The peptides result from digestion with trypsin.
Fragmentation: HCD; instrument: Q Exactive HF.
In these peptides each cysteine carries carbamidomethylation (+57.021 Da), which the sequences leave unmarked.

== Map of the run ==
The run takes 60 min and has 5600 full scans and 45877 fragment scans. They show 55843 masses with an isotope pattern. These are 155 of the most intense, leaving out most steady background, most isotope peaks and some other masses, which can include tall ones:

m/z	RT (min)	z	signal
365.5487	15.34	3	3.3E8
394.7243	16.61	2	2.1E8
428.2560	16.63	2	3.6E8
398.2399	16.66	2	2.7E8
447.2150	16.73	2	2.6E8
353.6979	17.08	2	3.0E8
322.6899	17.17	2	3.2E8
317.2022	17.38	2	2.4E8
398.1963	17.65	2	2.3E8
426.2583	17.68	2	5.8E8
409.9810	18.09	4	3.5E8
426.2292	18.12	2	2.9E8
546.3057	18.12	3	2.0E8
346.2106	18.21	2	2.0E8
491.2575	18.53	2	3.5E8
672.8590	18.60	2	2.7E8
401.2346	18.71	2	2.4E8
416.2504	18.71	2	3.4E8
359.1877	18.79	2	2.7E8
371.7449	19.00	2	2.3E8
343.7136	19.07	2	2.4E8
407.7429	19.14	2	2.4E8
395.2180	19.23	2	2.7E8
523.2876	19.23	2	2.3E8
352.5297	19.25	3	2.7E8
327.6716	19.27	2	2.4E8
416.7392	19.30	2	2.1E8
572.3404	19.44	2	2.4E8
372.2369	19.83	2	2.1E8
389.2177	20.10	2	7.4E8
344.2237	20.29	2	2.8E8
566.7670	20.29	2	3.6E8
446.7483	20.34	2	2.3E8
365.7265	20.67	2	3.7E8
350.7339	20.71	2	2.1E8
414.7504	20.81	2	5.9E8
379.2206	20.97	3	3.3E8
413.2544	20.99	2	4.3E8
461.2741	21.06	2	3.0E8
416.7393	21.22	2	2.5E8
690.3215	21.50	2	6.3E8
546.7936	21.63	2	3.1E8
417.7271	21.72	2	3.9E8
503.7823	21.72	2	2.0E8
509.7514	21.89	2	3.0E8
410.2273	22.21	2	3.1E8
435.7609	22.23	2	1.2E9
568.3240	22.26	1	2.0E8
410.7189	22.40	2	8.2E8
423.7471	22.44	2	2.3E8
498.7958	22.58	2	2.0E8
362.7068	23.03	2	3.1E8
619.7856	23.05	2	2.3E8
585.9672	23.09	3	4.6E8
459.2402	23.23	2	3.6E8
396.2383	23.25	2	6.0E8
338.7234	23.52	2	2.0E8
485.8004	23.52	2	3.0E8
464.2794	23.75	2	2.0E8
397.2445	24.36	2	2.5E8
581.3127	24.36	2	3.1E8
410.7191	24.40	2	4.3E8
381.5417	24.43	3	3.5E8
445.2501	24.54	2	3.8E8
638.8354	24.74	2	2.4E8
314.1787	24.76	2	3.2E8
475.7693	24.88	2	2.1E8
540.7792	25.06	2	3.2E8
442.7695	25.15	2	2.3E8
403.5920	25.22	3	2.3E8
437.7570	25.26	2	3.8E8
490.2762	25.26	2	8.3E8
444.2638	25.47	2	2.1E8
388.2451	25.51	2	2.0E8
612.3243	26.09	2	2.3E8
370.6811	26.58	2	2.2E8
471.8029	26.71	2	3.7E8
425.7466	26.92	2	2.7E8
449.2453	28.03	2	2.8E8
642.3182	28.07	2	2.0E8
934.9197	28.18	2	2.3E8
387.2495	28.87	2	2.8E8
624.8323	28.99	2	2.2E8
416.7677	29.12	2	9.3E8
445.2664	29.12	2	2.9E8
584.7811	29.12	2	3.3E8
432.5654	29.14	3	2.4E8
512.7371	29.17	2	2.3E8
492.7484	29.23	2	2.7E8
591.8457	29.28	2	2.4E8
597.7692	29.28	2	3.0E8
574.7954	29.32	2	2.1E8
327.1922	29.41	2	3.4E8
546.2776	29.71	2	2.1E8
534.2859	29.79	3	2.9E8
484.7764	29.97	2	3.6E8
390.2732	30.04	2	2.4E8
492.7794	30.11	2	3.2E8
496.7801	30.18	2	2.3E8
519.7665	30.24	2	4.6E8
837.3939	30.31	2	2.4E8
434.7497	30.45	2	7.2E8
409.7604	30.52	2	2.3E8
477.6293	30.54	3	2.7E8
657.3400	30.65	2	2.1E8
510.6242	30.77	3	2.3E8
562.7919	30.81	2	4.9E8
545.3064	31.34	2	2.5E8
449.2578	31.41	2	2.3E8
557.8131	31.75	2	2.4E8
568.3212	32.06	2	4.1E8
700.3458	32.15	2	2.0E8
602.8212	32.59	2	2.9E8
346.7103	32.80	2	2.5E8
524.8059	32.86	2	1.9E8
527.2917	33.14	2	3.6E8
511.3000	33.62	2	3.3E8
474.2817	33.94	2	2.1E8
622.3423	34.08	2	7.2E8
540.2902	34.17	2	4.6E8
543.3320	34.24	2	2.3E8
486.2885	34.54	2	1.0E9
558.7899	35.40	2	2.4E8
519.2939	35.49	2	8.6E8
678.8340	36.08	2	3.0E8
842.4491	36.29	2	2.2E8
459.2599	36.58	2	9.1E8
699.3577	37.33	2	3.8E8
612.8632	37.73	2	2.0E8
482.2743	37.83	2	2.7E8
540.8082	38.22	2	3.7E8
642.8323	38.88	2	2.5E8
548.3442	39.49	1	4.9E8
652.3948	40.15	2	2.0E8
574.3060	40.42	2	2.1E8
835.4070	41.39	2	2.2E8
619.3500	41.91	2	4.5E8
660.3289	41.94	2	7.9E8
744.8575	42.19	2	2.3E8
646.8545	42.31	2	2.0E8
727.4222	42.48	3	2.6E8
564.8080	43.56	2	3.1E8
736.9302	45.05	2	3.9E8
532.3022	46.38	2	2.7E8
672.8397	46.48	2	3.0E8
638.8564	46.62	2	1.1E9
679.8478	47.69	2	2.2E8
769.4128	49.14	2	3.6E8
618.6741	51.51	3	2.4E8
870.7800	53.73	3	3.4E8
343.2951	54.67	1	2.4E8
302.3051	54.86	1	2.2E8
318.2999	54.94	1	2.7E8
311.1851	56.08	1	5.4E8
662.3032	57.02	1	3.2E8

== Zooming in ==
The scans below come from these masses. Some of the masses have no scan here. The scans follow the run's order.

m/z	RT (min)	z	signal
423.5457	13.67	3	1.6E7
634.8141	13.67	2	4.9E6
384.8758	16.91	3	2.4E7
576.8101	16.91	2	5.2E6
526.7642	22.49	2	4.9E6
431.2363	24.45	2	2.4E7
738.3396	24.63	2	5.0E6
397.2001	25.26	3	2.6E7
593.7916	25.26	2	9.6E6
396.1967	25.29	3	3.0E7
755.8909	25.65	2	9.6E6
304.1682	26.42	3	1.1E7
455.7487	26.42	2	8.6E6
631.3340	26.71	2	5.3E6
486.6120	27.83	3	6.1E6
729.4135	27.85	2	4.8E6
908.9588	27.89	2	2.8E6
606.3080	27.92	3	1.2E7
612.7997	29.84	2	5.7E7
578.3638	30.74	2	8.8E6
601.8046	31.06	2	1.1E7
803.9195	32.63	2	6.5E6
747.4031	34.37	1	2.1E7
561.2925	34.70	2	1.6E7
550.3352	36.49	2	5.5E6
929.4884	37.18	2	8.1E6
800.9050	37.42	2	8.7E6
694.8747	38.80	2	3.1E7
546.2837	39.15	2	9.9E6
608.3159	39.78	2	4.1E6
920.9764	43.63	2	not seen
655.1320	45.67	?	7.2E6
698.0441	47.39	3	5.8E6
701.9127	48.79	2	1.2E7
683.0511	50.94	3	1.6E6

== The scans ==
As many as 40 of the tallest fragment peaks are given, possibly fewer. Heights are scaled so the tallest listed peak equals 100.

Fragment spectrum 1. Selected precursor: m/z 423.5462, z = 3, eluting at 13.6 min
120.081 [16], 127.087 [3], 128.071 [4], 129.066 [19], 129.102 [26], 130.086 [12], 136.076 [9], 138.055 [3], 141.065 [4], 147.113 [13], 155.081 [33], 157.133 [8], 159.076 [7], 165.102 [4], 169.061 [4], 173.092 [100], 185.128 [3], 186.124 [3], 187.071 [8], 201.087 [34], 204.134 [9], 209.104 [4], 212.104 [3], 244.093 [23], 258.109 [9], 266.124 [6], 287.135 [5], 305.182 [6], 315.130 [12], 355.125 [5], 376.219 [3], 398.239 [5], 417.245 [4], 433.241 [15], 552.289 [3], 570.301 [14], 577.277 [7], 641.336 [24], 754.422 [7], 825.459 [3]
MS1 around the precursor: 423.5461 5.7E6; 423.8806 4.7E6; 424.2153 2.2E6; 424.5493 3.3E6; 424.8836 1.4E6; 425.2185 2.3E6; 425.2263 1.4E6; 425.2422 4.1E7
Sequences that fit:
- AEGADAIAHGATGK (99%)
Explained peaks: 129.066 = int(GA); 129.102 = y1-H2O+; 130.086 = y1-NH3+; 141.065 = int(TG-H2O); 147.113 = y1+; 157.133 = int(AI-CO); 159.076 = int(TG); 169.061 = int(EG-H2O); 173.092 = a2+; 185.128 = int(AI); 186.124 = y2-H2O+; 187.071 = int(EG); 201.087 = b2+; 204.134 = y2+; 209.104 = int(AH); 244.093 = int(GAD); 258.109 = b3+; 266.124 = int(AHG); 287.135 = int(GATG); 305.182 = y3+; 315.130 = int(GADA); 376.219 = y4+; 433.241 = y5+; 552.289 = y6-H2O+; 570.301 = y6+; 641.336 = y7+; 754.422 = y8+; 825.459 = y9+

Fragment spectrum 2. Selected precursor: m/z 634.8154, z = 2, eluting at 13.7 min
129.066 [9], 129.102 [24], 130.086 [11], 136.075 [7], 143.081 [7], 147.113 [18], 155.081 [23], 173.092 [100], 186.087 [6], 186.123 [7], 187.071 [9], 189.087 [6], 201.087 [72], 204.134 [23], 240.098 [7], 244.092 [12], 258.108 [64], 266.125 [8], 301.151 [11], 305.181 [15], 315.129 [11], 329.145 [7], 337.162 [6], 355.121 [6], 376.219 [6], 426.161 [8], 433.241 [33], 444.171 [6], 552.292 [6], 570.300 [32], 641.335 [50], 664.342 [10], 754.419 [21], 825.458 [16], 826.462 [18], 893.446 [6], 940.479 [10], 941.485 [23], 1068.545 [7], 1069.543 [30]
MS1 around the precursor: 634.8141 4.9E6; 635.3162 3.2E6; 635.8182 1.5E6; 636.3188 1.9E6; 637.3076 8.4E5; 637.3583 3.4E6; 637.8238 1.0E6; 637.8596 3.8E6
The same neutral mass as scan 1, at another charge and at about the same time. Recurring here: scan 1's y2+, y3+, y4+, y5+, y6+, y7+, y8+ and y9+.
Sequences that fit:
- AEGADAIAHGATGK (99%)
Explained peaks: 129.066 = int(GA); 129.102 = y1-H2O+; 130.086 = y1-NH3+; 147.113 = y1+; 173.092 = a2+; 186.123 = y2-H2O+; 187.071 = int(EG); 201.087 = b2+; 204.134 = y2+; 240.098 = b3-H2O+; 244.092 = int(GAD); 258.108 = b3+; 266.125 = int(AHG); 301.151 = a4+; 305.181 = y3+; 315.129 = int(GADA); 329.145 = b4+; 337.162 = int(AHGA); 376.219 = y4+; 426.161 = b5-H2O+; 433.241 = y5+; 444.171 = b5+; 552.292 = y6-H2O+; 570.300 = y6+; 641.335 = y7+; 754.419 = y8+; 825.458 = y9+; 940.479 = y10+; 1068.545 = y12+

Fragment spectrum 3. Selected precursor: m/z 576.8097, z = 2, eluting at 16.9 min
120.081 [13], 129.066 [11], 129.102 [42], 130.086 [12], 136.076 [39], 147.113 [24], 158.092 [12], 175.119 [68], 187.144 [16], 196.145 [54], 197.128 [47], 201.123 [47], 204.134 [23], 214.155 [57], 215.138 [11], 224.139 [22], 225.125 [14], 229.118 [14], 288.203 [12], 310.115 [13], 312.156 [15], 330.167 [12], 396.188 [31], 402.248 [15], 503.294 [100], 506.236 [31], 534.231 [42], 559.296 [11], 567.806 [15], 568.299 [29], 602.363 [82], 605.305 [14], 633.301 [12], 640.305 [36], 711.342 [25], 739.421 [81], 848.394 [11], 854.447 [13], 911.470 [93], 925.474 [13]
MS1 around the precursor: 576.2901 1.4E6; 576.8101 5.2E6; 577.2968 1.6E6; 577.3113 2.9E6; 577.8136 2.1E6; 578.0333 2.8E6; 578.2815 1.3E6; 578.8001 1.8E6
Sequences that fit:
- QLGDHVTNLR (99%)
Explained peaks: 158.092 = y1-NH3+; 175.119 = y1+; 201.123 = int(VT); 214.155 = a2+; 224.139 = b2-H2O+; 225.125 = b2-NH3+; 288.203 = y2+; 310.115 = int(GDH); 396.188 = b4-H2O+; 402.248 = y3+; 503.294 = y4+; 534.231 = b5-NH3+; 567.806 = p-H2O++; 568.299 = p-NH3++; 602.363 = y5+; 633.301 = b6-NH3+; 739.421 = y6+; 848.394 = b8-NH3+; 854.447 = y7+; 911.470 = y8+

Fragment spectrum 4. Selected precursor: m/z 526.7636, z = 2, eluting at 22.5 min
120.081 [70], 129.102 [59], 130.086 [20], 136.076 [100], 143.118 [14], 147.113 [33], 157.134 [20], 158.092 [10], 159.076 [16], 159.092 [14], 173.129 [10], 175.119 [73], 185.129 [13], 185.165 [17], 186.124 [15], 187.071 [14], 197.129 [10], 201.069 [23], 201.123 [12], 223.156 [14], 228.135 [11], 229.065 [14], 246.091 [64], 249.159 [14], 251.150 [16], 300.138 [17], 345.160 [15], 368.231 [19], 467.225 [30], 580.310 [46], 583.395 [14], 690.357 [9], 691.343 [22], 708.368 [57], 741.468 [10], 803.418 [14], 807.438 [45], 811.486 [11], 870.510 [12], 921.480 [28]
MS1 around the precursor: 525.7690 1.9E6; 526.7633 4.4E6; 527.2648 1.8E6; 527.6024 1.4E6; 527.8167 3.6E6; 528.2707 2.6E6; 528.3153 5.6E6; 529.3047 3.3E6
Sequences that fit:
- MNNLLEYR (85%)
Explained peaks: 136.076 = imm. Y; 158.092 = y1-NH3+; 175.119 = y1+; 228.135 = int(NL); 229.065 = b2-NH3+; 246.091 = b2+; 467.225 = y3+; 580.310 = y4+; 807.438 = y6+; 921.480 = y7+

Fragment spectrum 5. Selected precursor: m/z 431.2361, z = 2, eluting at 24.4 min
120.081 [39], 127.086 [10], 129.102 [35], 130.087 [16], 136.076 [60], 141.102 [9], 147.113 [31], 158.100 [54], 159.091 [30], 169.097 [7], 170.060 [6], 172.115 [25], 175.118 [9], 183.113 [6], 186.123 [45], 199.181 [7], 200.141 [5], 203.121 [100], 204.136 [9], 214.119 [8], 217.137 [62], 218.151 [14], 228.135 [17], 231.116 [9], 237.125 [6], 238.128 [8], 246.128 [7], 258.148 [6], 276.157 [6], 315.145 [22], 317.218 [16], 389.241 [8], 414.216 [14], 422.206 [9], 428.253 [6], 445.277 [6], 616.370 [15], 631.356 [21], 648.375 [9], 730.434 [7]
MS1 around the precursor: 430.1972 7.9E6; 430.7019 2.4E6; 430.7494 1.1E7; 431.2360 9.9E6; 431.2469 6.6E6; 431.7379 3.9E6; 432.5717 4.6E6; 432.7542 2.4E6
Sequences that fit:
- MVWQVAK (99%)
Explained peaks: 129.102 = y1-H2O+; 130.087 = y1-NH3+; 147.113 = y1+; 159.091 = imm. W; 200.141 = y2-H2O+; 203.121 = a2+; 218.151 = y2+; 231.116 = b2+; 317.218 = y3+; 414.216 = int(VWQ); 428.253 = y4-NH3+; 445.277 = y4+; 631.356 = y5+

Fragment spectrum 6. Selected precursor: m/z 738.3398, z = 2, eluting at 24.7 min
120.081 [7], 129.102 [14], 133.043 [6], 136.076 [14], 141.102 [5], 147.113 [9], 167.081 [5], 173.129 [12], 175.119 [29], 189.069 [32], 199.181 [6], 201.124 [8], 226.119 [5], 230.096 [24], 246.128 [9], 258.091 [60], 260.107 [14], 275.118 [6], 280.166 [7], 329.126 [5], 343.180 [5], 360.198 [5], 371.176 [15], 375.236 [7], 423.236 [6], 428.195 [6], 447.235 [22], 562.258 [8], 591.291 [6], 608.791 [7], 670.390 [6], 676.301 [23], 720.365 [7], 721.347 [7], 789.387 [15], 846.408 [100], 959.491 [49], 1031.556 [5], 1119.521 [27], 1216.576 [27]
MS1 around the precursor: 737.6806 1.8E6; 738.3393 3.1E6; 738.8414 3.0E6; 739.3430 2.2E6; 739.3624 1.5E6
Sequences that fit:
- MGAPCIGINDSGGAR (50%)
- MGAPCIGLNDSGGAR (50%)
Explained peaks, assuming the first: 133.043 = imm. C(cam); 175.119 = y1+; 189.069 = b2+; 226.119 = int(GAP); 230.096 = int(PC-CO); 258.091 = int(PC); 260.107 = b3+; 329.126 = int(APC); 360.198 = y4+; 371.176 = int(PCI); 428.195 = int(PCIG); 447.235 = y5+; 562.258 = y6+; 608.791 = y12++; 676.301 = y7+; 789.387 = y8+; 846.408 = y9+; 959.491 = y10+; 1119.521 = y11+; 1216.576 = y12+

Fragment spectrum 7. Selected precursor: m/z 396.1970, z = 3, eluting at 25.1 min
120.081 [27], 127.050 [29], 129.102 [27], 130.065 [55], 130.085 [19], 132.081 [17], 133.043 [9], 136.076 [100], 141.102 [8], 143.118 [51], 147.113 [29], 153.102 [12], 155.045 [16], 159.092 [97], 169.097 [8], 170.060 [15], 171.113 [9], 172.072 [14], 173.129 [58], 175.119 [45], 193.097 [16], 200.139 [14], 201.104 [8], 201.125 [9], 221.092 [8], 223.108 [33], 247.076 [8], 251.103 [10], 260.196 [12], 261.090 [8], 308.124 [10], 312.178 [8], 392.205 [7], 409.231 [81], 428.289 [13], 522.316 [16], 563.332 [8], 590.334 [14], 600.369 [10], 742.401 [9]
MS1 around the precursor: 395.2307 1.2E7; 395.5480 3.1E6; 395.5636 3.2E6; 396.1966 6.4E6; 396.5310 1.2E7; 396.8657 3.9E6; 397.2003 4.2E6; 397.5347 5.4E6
Sequences that fit:
- GNWSGYLPHR (99%)
Explained peaks: 136.076 = imm. Y; 155.045 = b2-NH3+; 159.092 = imm. W; 172.072 = b2+; 175.119 = y1+; 193.097 = int(GY-CO); 221.092 = int(GY); 308.124 = int(SGY); 312.178 = y2+; 392.205 = y3-NH3+; 409.231 = y3+; 522.316 = y4+; 742.401 = y6+

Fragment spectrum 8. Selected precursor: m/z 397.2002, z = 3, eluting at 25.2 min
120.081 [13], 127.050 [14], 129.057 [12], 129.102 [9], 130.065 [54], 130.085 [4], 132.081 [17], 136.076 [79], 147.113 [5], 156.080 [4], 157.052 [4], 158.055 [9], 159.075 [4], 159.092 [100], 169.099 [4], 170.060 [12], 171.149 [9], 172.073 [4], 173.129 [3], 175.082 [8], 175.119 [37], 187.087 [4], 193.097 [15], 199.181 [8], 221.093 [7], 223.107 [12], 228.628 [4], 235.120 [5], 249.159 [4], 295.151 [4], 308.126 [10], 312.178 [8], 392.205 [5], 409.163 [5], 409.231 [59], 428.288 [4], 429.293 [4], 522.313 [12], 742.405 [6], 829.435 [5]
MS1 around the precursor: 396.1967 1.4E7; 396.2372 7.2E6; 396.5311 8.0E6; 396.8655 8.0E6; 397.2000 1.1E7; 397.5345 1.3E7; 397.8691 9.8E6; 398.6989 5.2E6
Sequences that fit:
- GNWSGYLPHR isolated at M+3 (99%)
Explained peaks: 136.076 = imm. Y; 159.092 = imm. W; 172.073 = b2+; 175.119 = y1+; 193.097 = int(GY-CO); 221.093 = int(GY); 235.120 = int(PH); 295.151 = y2-NH3+; 308.126 = int(SGY); 312.178 = y2+; 392.205 = y3-NH3+; 409.231 = y3+; 522.313 = y4+; 742.405 = y6+; 829.435 = y7+

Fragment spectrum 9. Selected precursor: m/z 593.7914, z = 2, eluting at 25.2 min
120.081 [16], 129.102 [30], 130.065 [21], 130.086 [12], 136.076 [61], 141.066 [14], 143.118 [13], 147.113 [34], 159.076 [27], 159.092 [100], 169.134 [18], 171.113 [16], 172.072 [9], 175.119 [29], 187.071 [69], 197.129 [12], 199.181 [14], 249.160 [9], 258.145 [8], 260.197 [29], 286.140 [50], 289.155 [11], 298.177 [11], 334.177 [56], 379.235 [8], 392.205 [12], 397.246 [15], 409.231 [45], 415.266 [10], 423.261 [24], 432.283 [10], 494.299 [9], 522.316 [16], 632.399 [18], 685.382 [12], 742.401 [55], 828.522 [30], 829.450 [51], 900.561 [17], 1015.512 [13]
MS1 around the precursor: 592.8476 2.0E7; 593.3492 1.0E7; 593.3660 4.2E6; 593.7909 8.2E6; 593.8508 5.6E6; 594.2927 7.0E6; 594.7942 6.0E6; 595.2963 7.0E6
The same neutral mass as scan 7, at another charge and at about the same time. Recurring here: scan 7's b2+, y1+, y3+, y4+ and y6+.
Sequences that fit:
- GNWSGYLPHR (99%)
Explained peaks: 136.076 = imm. Y; 159.092 = imm. W; 172.072 = b2+; 175.119 = y1+; 334.177 = int(GYL); 392.205 = y3-NH3+; 409.231 = y3+; 522.316 = y4+; 685.382 = y5+; 742.401 = y6+; 1015.512 = y8+

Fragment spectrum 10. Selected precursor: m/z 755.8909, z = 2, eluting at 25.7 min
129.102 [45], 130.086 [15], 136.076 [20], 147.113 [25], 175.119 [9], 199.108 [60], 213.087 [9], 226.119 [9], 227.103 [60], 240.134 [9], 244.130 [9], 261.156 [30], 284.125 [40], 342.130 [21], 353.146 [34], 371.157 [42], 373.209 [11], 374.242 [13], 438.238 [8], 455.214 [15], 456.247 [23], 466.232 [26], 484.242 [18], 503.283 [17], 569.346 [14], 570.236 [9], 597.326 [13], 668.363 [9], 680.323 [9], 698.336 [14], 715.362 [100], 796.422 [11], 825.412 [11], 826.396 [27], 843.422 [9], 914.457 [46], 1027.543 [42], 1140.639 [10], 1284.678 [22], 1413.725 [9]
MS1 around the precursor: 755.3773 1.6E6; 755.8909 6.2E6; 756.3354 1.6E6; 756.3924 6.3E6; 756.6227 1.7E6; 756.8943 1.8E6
Sequences that fit:
- PEGSILAQPDELNK (99%)
Explained peaks: 129.102 = y1-H2O+; 130.086 = y1-NH3+; 147.113 = y1+; 199.108 = a2+; 213.087 = int(PD); 226.119 = int(QP); 227.103 = b2+; 244.130 = y2-NH3+; 261.156 = y2+; 284.125 = b3+; 342.130 = int(PDE); 353.146 = b4-H2O+; 371.157 = b4+; 374.242 = y3+; 455.214 = int(PDEL); 456.247 = a5+; 466.232 = b5-H2O+; 484.242 = b5+; 503.283 = y4+; 597.326 = b6+; 668.363 = b7+; 698.336 = y6-NH3+; 715.362 = y6+; 796.422 = b8+; 825.412 = y7-H2O+; 826.396 = y7-NH3+; 843.422 = y7+; 914.457 = y8+; 1027.543 = y9+; 1284.678 = y12+; 1413.725 = y13+

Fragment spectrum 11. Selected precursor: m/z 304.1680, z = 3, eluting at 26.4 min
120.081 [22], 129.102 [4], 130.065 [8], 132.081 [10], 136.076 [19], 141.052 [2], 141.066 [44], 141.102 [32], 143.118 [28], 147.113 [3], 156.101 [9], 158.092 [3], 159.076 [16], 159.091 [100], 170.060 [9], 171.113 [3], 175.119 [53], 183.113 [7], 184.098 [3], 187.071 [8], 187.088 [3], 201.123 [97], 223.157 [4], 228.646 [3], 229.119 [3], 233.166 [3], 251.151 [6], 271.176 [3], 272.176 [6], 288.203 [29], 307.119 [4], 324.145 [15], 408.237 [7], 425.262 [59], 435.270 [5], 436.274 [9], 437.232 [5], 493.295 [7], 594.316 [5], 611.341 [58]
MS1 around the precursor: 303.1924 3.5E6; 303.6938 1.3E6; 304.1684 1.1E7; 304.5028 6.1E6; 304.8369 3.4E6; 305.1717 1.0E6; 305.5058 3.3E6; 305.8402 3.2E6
Sequences that fit:
- ADIWHLR (90%)
Explained peaks: 158.092 = y1-NH3+; 159.076 = a2+; 159.091 = imm. W; 175.119 = y1+; 187.071 = b2+; 201.123 = int(DI-CO); 223.157 = int(HL-CO); 229.119 = int(DI); 251.151 = int(HL); 271.176 = y2-NH3+; 288.203 = y2+; 324.145 = int(WH); 408.237 = y3-NH3+; 425.262 = y3+; 437.232 = int(IWH); 594.316 = y4-NH3+; 611.341 = y4+

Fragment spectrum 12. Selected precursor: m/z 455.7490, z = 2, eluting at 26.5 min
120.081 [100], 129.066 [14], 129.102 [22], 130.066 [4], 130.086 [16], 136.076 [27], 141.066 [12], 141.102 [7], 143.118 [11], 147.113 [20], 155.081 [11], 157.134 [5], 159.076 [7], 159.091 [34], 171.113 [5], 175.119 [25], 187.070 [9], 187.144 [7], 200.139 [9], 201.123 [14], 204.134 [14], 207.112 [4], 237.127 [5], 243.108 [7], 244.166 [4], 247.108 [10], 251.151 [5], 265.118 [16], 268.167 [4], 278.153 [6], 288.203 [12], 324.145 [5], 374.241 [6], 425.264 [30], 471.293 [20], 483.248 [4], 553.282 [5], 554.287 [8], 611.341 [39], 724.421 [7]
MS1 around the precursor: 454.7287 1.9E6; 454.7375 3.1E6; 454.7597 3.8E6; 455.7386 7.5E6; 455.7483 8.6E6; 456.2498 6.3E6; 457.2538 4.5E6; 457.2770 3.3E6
Same neutral mass as scan 11, in a different charge state and at about the same time. Recurring here: scan 11's b2+, y1+, y2+, y3+ and y4+.
Sequences that fit:
- ADIWHLR (90%)
Explained peaks: 159.076 = a2+; 159.091 = imm. W; 175.119 = y1+; 187.070 = b2+; 288.203 = y2+; 425.264 = y3+; 611.341 = y4+; 724.421 = y5+

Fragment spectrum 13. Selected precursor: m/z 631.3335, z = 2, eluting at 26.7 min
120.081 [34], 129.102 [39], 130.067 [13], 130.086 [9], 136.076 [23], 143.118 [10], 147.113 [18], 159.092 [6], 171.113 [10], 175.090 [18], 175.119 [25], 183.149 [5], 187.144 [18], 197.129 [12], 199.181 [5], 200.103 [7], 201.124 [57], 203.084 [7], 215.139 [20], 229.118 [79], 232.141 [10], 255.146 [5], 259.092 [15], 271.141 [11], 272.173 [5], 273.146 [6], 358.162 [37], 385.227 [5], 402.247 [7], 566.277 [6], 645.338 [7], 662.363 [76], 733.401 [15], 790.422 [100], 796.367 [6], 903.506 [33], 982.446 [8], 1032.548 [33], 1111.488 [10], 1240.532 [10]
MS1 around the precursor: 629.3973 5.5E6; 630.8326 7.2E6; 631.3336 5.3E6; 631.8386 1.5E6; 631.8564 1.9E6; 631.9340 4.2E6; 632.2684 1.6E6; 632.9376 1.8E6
Sequences that fit:
- VEEIGAPYGIGR isolated at M+1 (99%)
Explained peaks: 136.076 = imm. Y; 143.118 = int(IG-CO); 171.113 = int(IG); 175.119 = y1+; 201.124 = a2+; 229.118 = b2+; 232.141 = y2+; 259.092 = int(EE); 358.162 = b3+; 402.247 = y4+; 645.338 = y6-NH3+; 662.363 = y6+; 733.401 = y7+; 790.422 = y8+; 903.506 = y9+; 1032.548 = y10+

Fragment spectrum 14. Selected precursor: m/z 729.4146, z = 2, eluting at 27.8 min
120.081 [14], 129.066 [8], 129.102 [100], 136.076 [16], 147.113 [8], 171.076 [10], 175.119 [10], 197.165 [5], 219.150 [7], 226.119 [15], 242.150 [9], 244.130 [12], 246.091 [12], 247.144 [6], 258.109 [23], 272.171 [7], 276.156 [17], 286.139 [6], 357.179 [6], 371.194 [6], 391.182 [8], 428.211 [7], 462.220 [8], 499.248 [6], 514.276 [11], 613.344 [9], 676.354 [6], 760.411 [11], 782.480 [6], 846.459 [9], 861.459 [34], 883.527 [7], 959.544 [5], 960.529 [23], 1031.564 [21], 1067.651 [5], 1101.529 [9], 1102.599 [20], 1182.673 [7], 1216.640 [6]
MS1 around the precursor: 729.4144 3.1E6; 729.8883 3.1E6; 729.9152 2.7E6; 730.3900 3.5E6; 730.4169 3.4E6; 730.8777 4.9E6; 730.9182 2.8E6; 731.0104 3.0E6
Sequences that fit:
- KLQELGLTLADKE (99%)
Explained peaks: 276.156 = y2+; 391.182 = y3+; 462.220 = y4+; 676.354 = y6+; 782.480 = b7+; 846.459 = y8+; 883.527 = b8+; 959.544 = y9+; 1067.651 = b10+; 1182.673 = b11+; 1216.640 = y11+

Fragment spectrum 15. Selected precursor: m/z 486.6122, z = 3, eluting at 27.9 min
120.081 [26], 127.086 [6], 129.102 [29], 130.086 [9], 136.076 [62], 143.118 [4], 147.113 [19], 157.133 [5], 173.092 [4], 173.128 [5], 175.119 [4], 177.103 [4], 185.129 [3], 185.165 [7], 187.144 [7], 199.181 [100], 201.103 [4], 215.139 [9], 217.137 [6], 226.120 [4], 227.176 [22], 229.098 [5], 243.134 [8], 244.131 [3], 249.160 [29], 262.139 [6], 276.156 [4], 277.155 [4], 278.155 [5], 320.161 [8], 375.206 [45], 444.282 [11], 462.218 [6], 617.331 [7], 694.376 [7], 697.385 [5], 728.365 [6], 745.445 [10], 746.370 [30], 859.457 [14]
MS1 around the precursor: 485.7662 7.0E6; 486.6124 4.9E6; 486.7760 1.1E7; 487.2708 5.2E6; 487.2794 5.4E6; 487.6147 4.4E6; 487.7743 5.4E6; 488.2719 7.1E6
Sequences that fit: no reliable match

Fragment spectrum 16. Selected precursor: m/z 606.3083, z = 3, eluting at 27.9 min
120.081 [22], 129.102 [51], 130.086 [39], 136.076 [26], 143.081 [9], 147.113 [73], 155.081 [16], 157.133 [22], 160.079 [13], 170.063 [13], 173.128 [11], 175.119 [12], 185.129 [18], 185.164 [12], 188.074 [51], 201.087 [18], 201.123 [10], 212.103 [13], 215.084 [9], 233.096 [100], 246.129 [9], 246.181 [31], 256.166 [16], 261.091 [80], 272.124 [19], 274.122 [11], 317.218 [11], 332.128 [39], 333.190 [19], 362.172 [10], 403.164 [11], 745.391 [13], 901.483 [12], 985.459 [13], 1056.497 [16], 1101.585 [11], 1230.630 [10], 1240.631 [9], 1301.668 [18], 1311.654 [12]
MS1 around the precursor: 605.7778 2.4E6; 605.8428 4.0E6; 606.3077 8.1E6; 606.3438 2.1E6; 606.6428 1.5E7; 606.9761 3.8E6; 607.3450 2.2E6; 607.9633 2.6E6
Sequences that fit:
- MEAAIAEAEERGELAVK (99%)
Explained peaks: 129.102 = y1-H2O+; 130.086 = y1-NH3+; 143.081 = int(AA); 147.113 = y1+; 157.133 = int(AI-CO); 185.129 = int(AI); 201.087 = int(EA); 233.096 = a2+; 246.181 = y2+; 256.166 = int(AAI); 261.091 = b2+; 272.124 = int(EAA); 317.218 = y3+; 332.128 = b3+; 403.164 = b4+; 1101.585 = y10+; 1230.630 = y11+; 1301.668 = y12+

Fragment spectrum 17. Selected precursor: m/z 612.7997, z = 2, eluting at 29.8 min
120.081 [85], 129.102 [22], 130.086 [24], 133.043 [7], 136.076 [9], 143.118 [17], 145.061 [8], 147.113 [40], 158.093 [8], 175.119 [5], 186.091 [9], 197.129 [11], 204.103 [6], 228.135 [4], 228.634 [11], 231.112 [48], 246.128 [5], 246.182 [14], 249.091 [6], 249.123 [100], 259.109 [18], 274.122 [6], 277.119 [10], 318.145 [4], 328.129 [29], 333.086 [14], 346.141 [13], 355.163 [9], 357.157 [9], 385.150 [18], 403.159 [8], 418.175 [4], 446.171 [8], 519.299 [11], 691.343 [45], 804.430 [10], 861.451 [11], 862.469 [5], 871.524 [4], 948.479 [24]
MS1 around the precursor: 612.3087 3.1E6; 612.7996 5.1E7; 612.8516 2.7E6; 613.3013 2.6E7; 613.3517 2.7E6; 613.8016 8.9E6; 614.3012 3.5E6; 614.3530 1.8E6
Sequences that fit:
- EFSGLGDCLVK (99%)
Explained peaks: 120.081 = imm. F; 129.102 = y1-H2O+; 130.086 = y1-NH3+; 133.043 = imm. C(cam); 145.061 = int(SG); 147.113 = y1+; 228.135 = int(GLG); 246.128 = int(CL-CO); 246.182 = y2+; 249.123 = a2+; 259.109 = b2-H2O+; 274.122 = int(CL); 277.119 = b2+; 333.086 = int(GDC); 346.141 = b3-H2O+; 403.159 = b4-H2O+; 446.171 = int(LGDC); 519.299 = y4+; 691.343 = y6+; 804.430 = y7+; 861.451 = y8+; 948.479 = y9+

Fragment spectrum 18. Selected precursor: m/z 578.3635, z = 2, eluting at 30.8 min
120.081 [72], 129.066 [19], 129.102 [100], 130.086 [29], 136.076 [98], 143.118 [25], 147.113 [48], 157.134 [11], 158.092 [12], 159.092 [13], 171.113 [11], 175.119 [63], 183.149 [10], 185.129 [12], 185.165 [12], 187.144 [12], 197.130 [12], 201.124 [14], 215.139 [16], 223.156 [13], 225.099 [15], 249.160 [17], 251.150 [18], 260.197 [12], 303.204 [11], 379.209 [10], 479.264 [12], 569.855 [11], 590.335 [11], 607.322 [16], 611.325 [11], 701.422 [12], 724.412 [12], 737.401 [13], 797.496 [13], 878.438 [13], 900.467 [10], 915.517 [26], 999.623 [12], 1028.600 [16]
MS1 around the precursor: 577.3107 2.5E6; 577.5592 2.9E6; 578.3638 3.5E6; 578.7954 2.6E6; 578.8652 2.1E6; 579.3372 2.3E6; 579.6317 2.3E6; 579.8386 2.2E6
Sequences that fit:
- RIEIATILAR (90%)
Explained peaks: 158.092 = y1-NH3+; 175.119 = y1+; 569.855 = p-NH3++; 797.496 = b7+; 999.623 = y9+

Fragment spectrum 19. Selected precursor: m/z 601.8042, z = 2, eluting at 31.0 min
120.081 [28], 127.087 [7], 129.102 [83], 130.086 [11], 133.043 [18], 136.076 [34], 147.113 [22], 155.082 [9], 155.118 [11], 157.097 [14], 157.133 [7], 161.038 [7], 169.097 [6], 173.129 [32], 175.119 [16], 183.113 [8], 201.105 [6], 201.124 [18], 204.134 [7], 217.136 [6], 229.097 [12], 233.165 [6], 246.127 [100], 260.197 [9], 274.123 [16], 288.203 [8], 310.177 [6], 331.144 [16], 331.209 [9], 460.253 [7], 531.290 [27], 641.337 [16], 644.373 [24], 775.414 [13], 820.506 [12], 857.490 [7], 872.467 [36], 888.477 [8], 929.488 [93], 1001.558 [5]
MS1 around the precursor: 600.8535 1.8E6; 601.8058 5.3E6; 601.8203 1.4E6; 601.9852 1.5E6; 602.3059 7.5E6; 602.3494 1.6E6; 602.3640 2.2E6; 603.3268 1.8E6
Sequences that fit:
- CLGPMLAEVGR (99%)
Explained peaks: 127.087 = int(GP-CO); 129.102 = int(VG-CO); 133.043 = a1+; 155.082 = int(GP); 157.097 = int(VG); 175.119 = y1+; 246.127 = a2+; 274.123 = b2+; 331.144 = b3+; 331.209 = y3+; 460.253 = y4+; 531.290 = y5+; 641.337 = int(PMLAEV); 644.373 = y6+; 775.414 = y7+; 872.467 = y8+; 929.488 = y9+

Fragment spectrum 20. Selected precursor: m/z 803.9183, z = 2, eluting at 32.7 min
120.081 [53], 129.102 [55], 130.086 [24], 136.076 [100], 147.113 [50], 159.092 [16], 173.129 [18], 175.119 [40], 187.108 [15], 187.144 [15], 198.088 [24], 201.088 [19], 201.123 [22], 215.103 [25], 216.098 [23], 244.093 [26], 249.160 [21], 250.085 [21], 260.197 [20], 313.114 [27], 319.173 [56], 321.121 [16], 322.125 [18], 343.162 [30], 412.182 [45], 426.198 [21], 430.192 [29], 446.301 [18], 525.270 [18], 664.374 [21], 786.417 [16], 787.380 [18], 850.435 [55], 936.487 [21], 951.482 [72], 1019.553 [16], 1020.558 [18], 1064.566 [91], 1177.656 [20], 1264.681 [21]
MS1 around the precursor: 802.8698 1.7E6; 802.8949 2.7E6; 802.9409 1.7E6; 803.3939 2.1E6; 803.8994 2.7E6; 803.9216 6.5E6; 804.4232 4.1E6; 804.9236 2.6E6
Sequences that fit:
- VDQSILTGESMSVIK (99%)
Explained peaks: 129.102 = y1-H2O+; 130.086 = y1-NH3+; 147.113 = y1+; 173.129 = int(SI-CO); 187.108 = a2+; 198.088 = int(QS-H2O); 201.123 = int(SI); 215.103 = b2+; 216.098 = int(QS); 244.093 = int(DQ); 260.197 = y2+; 343.162 = b3+; 412.182 = b4-H2O+; 430.192 = b4+; 446.301 = y4+; 525.270 = b5-H2O+; 664.374 = y6+; 850.435 = y8+; 951.482 = y9+; 1064.566 = y10+; 1177.656 = y11+; 1264.681 = y12+

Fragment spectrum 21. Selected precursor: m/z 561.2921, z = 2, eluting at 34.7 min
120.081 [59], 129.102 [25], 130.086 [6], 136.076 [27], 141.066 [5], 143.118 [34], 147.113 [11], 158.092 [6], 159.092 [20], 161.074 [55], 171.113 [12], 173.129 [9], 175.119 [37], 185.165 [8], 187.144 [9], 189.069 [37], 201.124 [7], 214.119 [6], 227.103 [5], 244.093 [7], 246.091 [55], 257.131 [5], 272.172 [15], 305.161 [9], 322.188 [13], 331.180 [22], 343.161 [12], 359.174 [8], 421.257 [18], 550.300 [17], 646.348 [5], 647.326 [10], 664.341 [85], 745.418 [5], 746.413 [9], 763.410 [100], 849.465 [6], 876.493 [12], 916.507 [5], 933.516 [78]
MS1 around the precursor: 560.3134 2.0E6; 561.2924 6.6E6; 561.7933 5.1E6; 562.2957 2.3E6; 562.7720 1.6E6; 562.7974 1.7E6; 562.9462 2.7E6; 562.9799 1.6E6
Sequences that fit:
- GMGLVNEVFR (99%)
Explained peaks: 120.081 = imm. F; 143.118 = int(GL-CO); 158.092 = y1-NH3+; 161.074 = a2+; 171.113 = int(GL); 175.119 = y1+; 189.069 = b2+; 214.119 = int(VN); 244.093 = int(NE); 246.091 = b3+; 305.161 = y2-NH3+; 322.188 = y2+; 331.180 = a4+; 343.161 = int(VNE); 359.174 = b4+; 421.257 = y3+; 550.300 = y4+; 664.341 = y5+; 763.410 = y6+; 876.493 = y7+; 933.516 = y8+

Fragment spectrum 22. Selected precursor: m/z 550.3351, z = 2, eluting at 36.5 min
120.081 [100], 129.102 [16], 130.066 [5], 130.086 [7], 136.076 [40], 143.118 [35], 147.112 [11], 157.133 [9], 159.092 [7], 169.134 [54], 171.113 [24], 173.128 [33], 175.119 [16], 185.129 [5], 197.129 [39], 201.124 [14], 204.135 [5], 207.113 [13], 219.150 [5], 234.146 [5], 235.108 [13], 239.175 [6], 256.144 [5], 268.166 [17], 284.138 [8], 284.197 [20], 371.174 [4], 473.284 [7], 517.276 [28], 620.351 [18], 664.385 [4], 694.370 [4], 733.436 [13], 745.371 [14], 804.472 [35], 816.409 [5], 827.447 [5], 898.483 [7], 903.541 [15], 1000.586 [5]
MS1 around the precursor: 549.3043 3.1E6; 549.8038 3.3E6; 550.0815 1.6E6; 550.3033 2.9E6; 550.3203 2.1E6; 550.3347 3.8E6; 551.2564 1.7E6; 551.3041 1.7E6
Sequences that fit:
- VPVALFALNR (99%)
Explained peaks: 120.081 = imm. F; 143.118 = int(VA-CO); 157.133 = int(AL-CO); 169.134 = a2+; 171.113 = int(VA); 175.119 = y1+; 185.129 = int(AL); 197.129 = b2+; 268.166 = int(PVA); 284.197 = int(VAL); 473.284 = y4+; 620.351 = y5+; 733.436 = y6+; 804.472 = y7+; 903.541 = y8+; 1000.586 = y9+

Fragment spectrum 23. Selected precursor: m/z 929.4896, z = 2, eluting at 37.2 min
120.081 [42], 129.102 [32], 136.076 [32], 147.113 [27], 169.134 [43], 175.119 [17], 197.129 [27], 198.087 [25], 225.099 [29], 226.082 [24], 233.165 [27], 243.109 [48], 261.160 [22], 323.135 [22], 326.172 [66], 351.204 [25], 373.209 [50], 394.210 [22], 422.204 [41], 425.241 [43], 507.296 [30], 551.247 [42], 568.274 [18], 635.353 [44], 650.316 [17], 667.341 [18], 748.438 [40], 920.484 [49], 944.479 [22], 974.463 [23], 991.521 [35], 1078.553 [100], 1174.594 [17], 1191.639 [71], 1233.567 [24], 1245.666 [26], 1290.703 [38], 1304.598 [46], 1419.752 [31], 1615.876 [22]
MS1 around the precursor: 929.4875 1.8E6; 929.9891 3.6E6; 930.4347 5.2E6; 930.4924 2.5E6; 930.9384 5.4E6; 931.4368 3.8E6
Sequences that fit:
- QNPVEVISAGDIGAGVGFK (99%)
Explained peaks: 120.081 = imm. F; 129.102 = y1-H2O+; 147.113 = y1+; 169.134 = int(PV-CO); 197.129 = int(PV); 225.099 = b2-H2O+; 226.082 = b2-NH3+; 243.109 = b2+; 323.135 = b3-NH3+; 326.172 = int(PVE); 351.204 = y3+; 422.204 = b4-NH3+; 425.241 = int(PVEV); 507.296 = y5+; 551.247 = b5-NH3+; 568.274 = b5+; 635.353 = y7+; 650.316 = b6-NH3+; 667.341 = b6+; 748.438 = y8+; 920.484 = y10+; 991.521 = y11+; 1078.553 = y12+; 1191.639 = y13+; 1290.703 = y14+; 1419.752 = y15+; 1615.876 = y17+
Probably co-isolated: VGGDNIACVSYFGFPEK/2 at m/z 930.44, with 373.209 = y3+; 974.463 = y8+; 1233.567 = y10+; 1304.598 = y11+

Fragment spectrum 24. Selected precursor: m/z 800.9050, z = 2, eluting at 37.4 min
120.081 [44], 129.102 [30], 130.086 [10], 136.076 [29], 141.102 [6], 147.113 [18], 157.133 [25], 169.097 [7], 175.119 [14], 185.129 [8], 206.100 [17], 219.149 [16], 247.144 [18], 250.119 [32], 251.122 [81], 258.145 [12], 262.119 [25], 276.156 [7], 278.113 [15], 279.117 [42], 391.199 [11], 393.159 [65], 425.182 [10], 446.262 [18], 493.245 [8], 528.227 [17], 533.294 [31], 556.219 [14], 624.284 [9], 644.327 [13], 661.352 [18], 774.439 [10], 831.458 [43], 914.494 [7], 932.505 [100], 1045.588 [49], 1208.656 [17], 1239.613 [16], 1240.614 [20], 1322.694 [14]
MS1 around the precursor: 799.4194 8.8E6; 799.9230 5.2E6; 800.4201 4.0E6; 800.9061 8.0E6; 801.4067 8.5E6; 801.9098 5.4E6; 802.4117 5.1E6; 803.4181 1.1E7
Sequences that fit:
- MFNYITGLQSGLEK (99%)
Explained peaks: 120.081 = imm. F; 129.102 = y1-H2O+; 130.086 = y1-NH3+; 136.076 = imm. Y; 147.113 = y1+; 250.119 = int(NY-CO); 251.122 = a2+; 258.145 = y2-H2O+; 262.119 = int(FN); 276.156 = y2+; 278.113 = int(NY); 279.117 = b2+; 391.199 = int(NYI); 393.159 = b3+; 425.182 = int(FNY); 446.262 = y4+; 528.227 = a4+; 533.294 = y5+; 556.219 = b4+; 644.327 = y6-NH3+; 661.352 = y6+; 774.439 = y7+; 831.458 = y8+; 914.494 = y9-H2O+; 932.505 = y9+; 1045.588 = y10+; 1208.656 = y11+; 1322.694 = y12+

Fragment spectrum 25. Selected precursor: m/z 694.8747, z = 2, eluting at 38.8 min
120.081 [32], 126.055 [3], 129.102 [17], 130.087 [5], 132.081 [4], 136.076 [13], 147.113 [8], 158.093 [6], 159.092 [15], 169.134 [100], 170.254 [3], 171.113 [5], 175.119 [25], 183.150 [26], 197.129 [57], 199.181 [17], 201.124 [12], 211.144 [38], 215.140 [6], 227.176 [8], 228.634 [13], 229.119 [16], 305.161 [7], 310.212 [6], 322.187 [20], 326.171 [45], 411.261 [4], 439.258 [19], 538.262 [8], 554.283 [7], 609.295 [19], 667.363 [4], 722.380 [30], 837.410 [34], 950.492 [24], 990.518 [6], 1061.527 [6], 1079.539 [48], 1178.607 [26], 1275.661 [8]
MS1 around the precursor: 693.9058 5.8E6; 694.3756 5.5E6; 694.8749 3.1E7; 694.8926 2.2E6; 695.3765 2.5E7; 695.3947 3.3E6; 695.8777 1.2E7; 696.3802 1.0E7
Sequences that fit:
- IPVEIDIASEFR (99%)
Explained peaks: 120.081 = imm. F; 158.093 = y1-NH3+; 169.134 = int(PV-CO); 175.119 = y1+; 183.150 = a2+; 197.129 = int(PV); 201.124 = int(VE-CO); 211.144 = b2+; 229.119 = int(VE); 305.161 = y2-NH3+; 310.212 = b3+; 322.187 = y2+; 326.171 = int(PVE); 411.261 = a4+; 439.258 = b4+; 538.262 = y4+; 554.283 = int(PVEID); 609.295 = y5+; 667.363 = b6+; 722.380 = y6+; 837.410 = y7+; 950.492 = y8+; 1061.527 = y9-H2O+; 1079.539 = y9+; 1178.607 = y10+; 1275.661 = y11+

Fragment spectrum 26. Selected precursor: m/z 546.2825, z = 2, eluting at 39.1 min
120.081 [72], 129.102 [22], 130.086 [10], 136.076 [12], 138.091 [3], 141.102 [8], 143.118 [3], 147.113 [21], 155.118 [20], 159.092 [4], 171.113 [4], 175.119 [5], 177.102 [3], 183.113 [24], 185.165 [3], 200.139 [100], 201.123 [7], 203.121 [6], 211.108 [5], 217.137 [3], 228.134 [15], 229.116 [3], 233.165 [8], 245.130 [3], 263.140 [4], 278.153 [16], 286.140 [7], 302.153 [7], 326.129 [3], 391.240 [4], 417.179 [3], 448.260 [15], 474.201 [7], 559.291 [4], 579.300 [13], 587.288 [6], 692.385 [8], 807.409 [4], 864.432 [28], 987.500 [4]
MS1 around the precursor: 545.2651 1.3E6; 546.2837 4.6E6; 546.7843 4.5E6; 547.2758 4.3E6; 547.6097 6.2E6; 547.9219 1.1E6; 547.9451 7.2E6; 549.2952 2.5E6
Sequences that fit:
- NLGDIMGLMK (99%)
Explained peaks: 129.102 = y1-H2O+; 130.086 = y1-NH3+; 143.118 = int(LG-CO); 147.113 = y1+; 171.113 = int(LG); 200.139 = a2+; 211.108 = b2-NH3+; 217.137 = int(IM-CO); 228.134 = b2+; 245.130 = int(IM); 278.153 = y2+; 286.140 = int(LGD); 302.153 = int(IMG); 391.240 = y3+; 417.179 = int(GDIM); 448.260 = y4+; 579.300 = y5+; 692.385 = y6+; 807.409 = y7+; 864.432 = y8+

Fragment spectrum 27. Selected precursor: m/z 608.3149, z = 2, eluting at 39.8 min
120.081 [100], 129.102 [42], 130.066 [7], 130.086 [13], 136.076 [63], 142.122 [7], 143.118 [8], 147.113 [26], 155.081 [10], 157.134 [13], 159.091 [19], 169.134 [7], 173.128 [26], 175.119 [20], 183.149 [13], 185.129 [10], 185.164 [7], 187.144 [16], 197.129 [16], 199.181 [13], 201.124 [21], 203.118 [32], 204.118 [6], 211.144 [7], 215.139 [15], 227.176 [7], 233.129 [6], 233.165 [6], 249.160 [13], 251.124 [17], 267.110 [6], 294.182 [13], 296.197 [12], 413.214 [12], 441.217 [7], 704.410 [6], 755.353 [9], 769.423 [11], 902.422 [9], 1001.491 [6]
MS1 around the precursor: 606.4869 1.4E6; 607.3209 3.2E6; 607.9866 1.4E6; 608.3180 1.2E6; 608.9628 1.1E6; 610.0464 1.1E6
Sequences that fit:
- LTVFWQYMK (99%)
Explained peaks: 120.081 = imm. F; 129.102 = y1-H2O+; 130.086 = y1-NH3+; 136.076 = imm. Y; 147.113 = y1+; 159.091 = imm. W; 173.128 = int(TV-CO); 187.144 = a2+; 197.129 = b2-H2O+; 201.124 = int(TV); 215.139 = b2+; 296.197 = b3-H2O+; 441.217 = y3+; 755.353 = y5+; 902.422 = y6+; 1001.491 = y7+

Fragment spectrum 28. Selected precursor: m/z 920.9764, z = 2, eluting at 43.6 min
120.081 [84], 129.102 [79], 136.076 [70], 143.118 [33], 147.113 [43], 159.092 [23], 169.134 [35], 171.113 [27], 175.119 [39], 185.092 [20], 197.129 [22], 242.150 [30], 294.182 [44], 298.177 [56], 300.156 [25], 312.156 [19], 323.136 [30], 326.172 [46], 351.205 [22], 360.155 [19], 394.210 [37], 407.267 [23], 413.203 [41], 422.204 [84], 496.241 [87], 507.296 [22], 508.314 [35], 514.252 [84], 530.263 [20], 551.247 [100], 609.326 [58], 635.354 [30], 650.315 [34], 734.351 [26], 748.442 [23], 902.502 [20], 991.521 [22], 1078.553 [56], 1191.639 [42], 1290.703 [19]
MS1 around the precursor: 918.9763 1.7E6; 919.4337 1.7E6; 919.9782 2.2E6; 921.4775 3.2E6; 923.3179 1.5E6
Compared with scan 23, the neutral mass is about 17.03 Da lighter. The peaks in common include scan 23's y3+, y5+, y7+, y8+, y11+, y12+, y13+ and y14+. Moved by the same mass: scan 23's b5+ to 551.247, b6+ to 650.315.
Sequences that fit:
- [Gln->pyro-Glu]-QNPVEVISAGDIGAGVGFK (99%)
Explained peaks: 120.081 = imm. F; 129.102 = y1-H2O+; 143.118 = int(IG-CO); 147.113 = y1+; 169.134 = int(PV-CO); 171.113 = int(IG); 197.129 = int(PV); 242.150 = int(IGA); 294.182 = y2+; 323.136 = b3+; 326.172 = int(PVE); 351.205 = y3+; 394.210 = a4+; 422.204 = b4+; 507.296 = y5+; 551.247 = b5+; 635.354 = y7+; 650.315 = b6+; 748.442 = y8+; 991.521 = y11+; 1078.553 = y12+; 1191.639 = y13+; 1290.703 = y14+

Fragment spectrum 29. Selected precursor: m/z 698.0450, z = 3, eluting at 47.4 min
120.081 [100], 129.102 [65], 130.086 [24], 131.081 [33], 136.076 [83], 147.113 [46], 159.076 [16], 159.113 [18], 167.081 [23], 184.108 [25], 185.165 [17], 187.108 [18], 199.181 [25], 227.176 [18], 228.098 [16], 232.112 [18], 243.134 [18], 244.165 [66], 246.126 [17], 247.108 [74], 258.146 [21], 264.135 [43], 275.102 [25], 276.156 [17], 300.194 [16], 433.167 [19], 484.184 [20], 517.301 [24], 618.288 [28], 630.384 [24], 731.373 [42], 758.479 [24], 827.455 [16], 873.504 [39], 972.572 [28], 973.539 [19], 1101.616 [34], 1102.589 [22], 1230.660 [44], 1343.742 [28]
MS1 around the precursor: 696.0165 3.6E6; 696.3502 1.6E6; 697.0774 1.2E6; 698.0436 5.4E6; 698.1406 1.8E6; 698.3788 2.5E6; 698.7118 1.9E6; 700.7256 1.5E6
Sequences that fit:
- QYGTSVLLEEVDKLLQEK (99%)
Explained peaks: 129.102 = y1-H2O+; 130.086 = y1-NH3+; 131.081 = int(GT-CO); 136.076 = imm. Y; 147.113 = y1+; 159.076 = int(GT); 159.113 = int(SV-CO); 187.108 = int(SV); 199.181 = int(LL-CO); 227.176 = int(LL); 243.134 = int(LE); 258.146 = y2-H2O+; 264.135 = a2+; 275.102 = b2-NH3+; 276.156 = y2+; 300.194 = int(SVL); 517.301 = y4+; 618.288 = b6-H2O+; 630.384 = y5+; 731.373 = b7-H2O+; 758.479 = y6+; 873.504 = y7+; 972.572 = y8+; 1101.616 = y9+; 1230.660 = y10+; 1343.742 = y11+

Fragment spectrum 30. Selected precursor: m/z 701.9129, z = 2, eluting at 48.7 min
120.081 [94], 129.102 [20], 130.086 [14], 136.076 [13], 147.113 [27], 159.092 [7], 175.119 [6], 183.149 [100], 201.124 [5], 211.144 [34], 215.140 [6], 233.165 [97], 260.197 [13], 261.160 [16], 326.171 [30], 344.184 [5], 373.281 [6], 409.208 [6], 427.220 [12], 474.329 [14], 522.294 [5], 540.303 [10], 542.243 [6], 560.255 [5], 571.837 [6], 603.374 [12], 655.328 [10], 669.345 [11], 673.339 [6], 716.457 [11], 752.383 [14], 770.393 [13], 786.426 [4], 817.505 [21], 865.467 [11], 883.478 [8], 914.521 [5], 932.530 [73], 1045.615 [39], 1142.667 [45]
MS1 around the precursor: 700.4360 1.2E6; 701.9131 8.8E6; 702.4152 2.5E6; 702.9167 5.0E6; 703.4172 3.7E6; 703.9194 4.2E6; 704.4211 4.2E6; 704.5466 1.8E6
Sequences that fit:
- FIPLDTLETLLK (99%)
Explained peaks: 120.081 = imm. F; 129.102 = y1-H2O+; 130.086 = y1-NH3+; 147.113 = y1+; 183.149 = int(IP-CO); 211.144 = int(IP); 215.140 = int(TL); 233.165 = a2+; 260.197 = y2+; 261.160 = b2+; 326.171 = int(PLD); 344.184 = int(TLE); 373.281 = y3+; 427.220 = int(PLDT); 474.329 = y4+; 540.303 = int(PLDTL); 571.837 = y10++; 603.374 = y5+; 669.345 = int(PLDTLE); 716.457 = y6+; 817.505 = y7+; 914.521 = y8-H2O+; 932.530 = y8+; 1045.615 = y9+; 1142.667 = y10+

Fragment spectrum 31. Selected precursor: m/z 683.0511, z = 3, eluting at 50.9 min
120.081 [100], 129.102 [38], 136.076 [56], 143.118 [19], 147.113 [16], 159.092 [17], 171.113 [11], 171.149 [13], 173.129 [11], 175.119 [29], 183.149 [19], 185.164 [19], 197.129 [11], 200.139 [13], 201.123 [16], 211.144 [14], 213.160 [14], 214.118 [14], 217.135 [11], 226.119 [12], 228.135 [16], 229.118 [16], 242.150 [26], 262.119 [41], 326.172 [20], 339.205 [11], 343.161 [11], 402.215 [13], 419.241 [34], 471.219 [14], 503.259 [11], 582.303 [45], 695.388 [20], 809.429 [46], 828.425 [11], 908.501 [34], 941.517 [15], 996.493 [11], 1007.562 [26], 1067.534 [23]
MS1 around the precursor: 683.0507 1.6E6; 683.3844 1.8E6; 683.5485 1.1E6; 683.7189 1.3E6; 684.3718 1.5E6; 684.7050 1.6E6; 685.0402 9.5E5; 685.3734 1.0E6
Sequences that fit:
- FNIQPIDLVVVNLYPFR (99%)
Explained peaks: 120.081 = imm. F; 136.076 = imm. Y; 175.119 = y1+; 183.149 = int(PI-CO); 185.164 = int(LV-CO); 200.139 = int(NI-CO); 201.123 = int(ID-CO); 211.144 = int(PI); 213.160 = int(LV); 214.118 = int(VN); 226.119 = int(QP); 228.135 = int(NI); 229.118 = int(ID); 242.150 = int(IQ); 262.119 = b2+; 326.172 = int(PID); 339.205 = int(IQP); 402.215 = y3-NH3+; 419.241 = y3+; 503.259 = b4+; 582.303 = y4+; 695.388 = y5+; 809.429 = y6+; 828.425 = b7+; 908.501 = y7+; 941.517 = b8+; 1007.562 = y8+

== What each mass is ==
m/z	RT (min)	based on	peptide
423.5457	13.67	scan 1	AEGADAIAHGATGK
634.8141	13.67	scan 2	AEGADAIAHGATGK
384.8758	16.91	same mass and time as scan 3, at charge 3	QLGDHVTNLR
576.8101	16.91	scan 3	QLGDHVTNLR
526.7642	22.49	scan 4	MNNLLEYR
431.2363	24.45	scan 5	MVWQVAK
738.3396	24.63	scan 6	MGAPCIGINDSGGAR (I or L uncertain)
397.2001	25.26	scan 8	GNWSGYLPHR isolated at M+3
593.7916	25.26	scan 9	GNWSGYLPHR
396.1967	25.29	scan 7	GNWSGYLPHR
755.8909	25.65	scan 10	PEGSILAQPDELNK
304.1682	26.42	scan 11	ADIWHLR
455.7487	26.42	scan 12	ADIWHLR
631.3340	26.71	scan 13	VEEIGAPYGIGR isolated at M+1
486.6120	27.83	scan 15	unlabelled
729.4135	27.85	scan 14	KLQELGLTLADKE
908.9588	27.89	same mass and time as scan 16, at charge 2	MEAAIAEAEERGELAVK
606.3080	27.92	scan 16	MEAAIAEAEERGELAVK
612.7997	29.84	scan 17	EFSGLGDCLVK
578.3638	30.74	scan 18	RIEIATILAR
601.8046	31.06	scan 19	CLGPMLAEVGR
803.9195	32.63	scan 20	VDQSILTGESMSVIK
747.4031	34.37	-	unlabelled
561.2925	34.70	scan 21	GMGLVNEVFR
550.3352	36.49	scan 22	VPVALFALNR
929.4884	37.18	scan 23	QNPVEVISAGDIGAGVGFK
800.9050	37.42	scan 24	MFNYITGLQSGLEK
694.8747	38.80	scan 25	IPVEIDIASEFR
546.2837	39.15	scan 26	NLGDIMGLMK
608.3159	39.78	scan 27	LTVFWQYMK
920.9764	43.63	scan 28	[Gln->pyro-Glu]-QNPVEVISAGDIGAGVGFK
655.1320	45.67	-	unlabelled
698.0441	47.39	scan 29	QYGTSVLLEEVDKLLQEK
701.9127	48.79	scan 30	FIPLDTLETLLK
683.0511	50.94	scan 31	FNIQPIDLVVVNLYPFR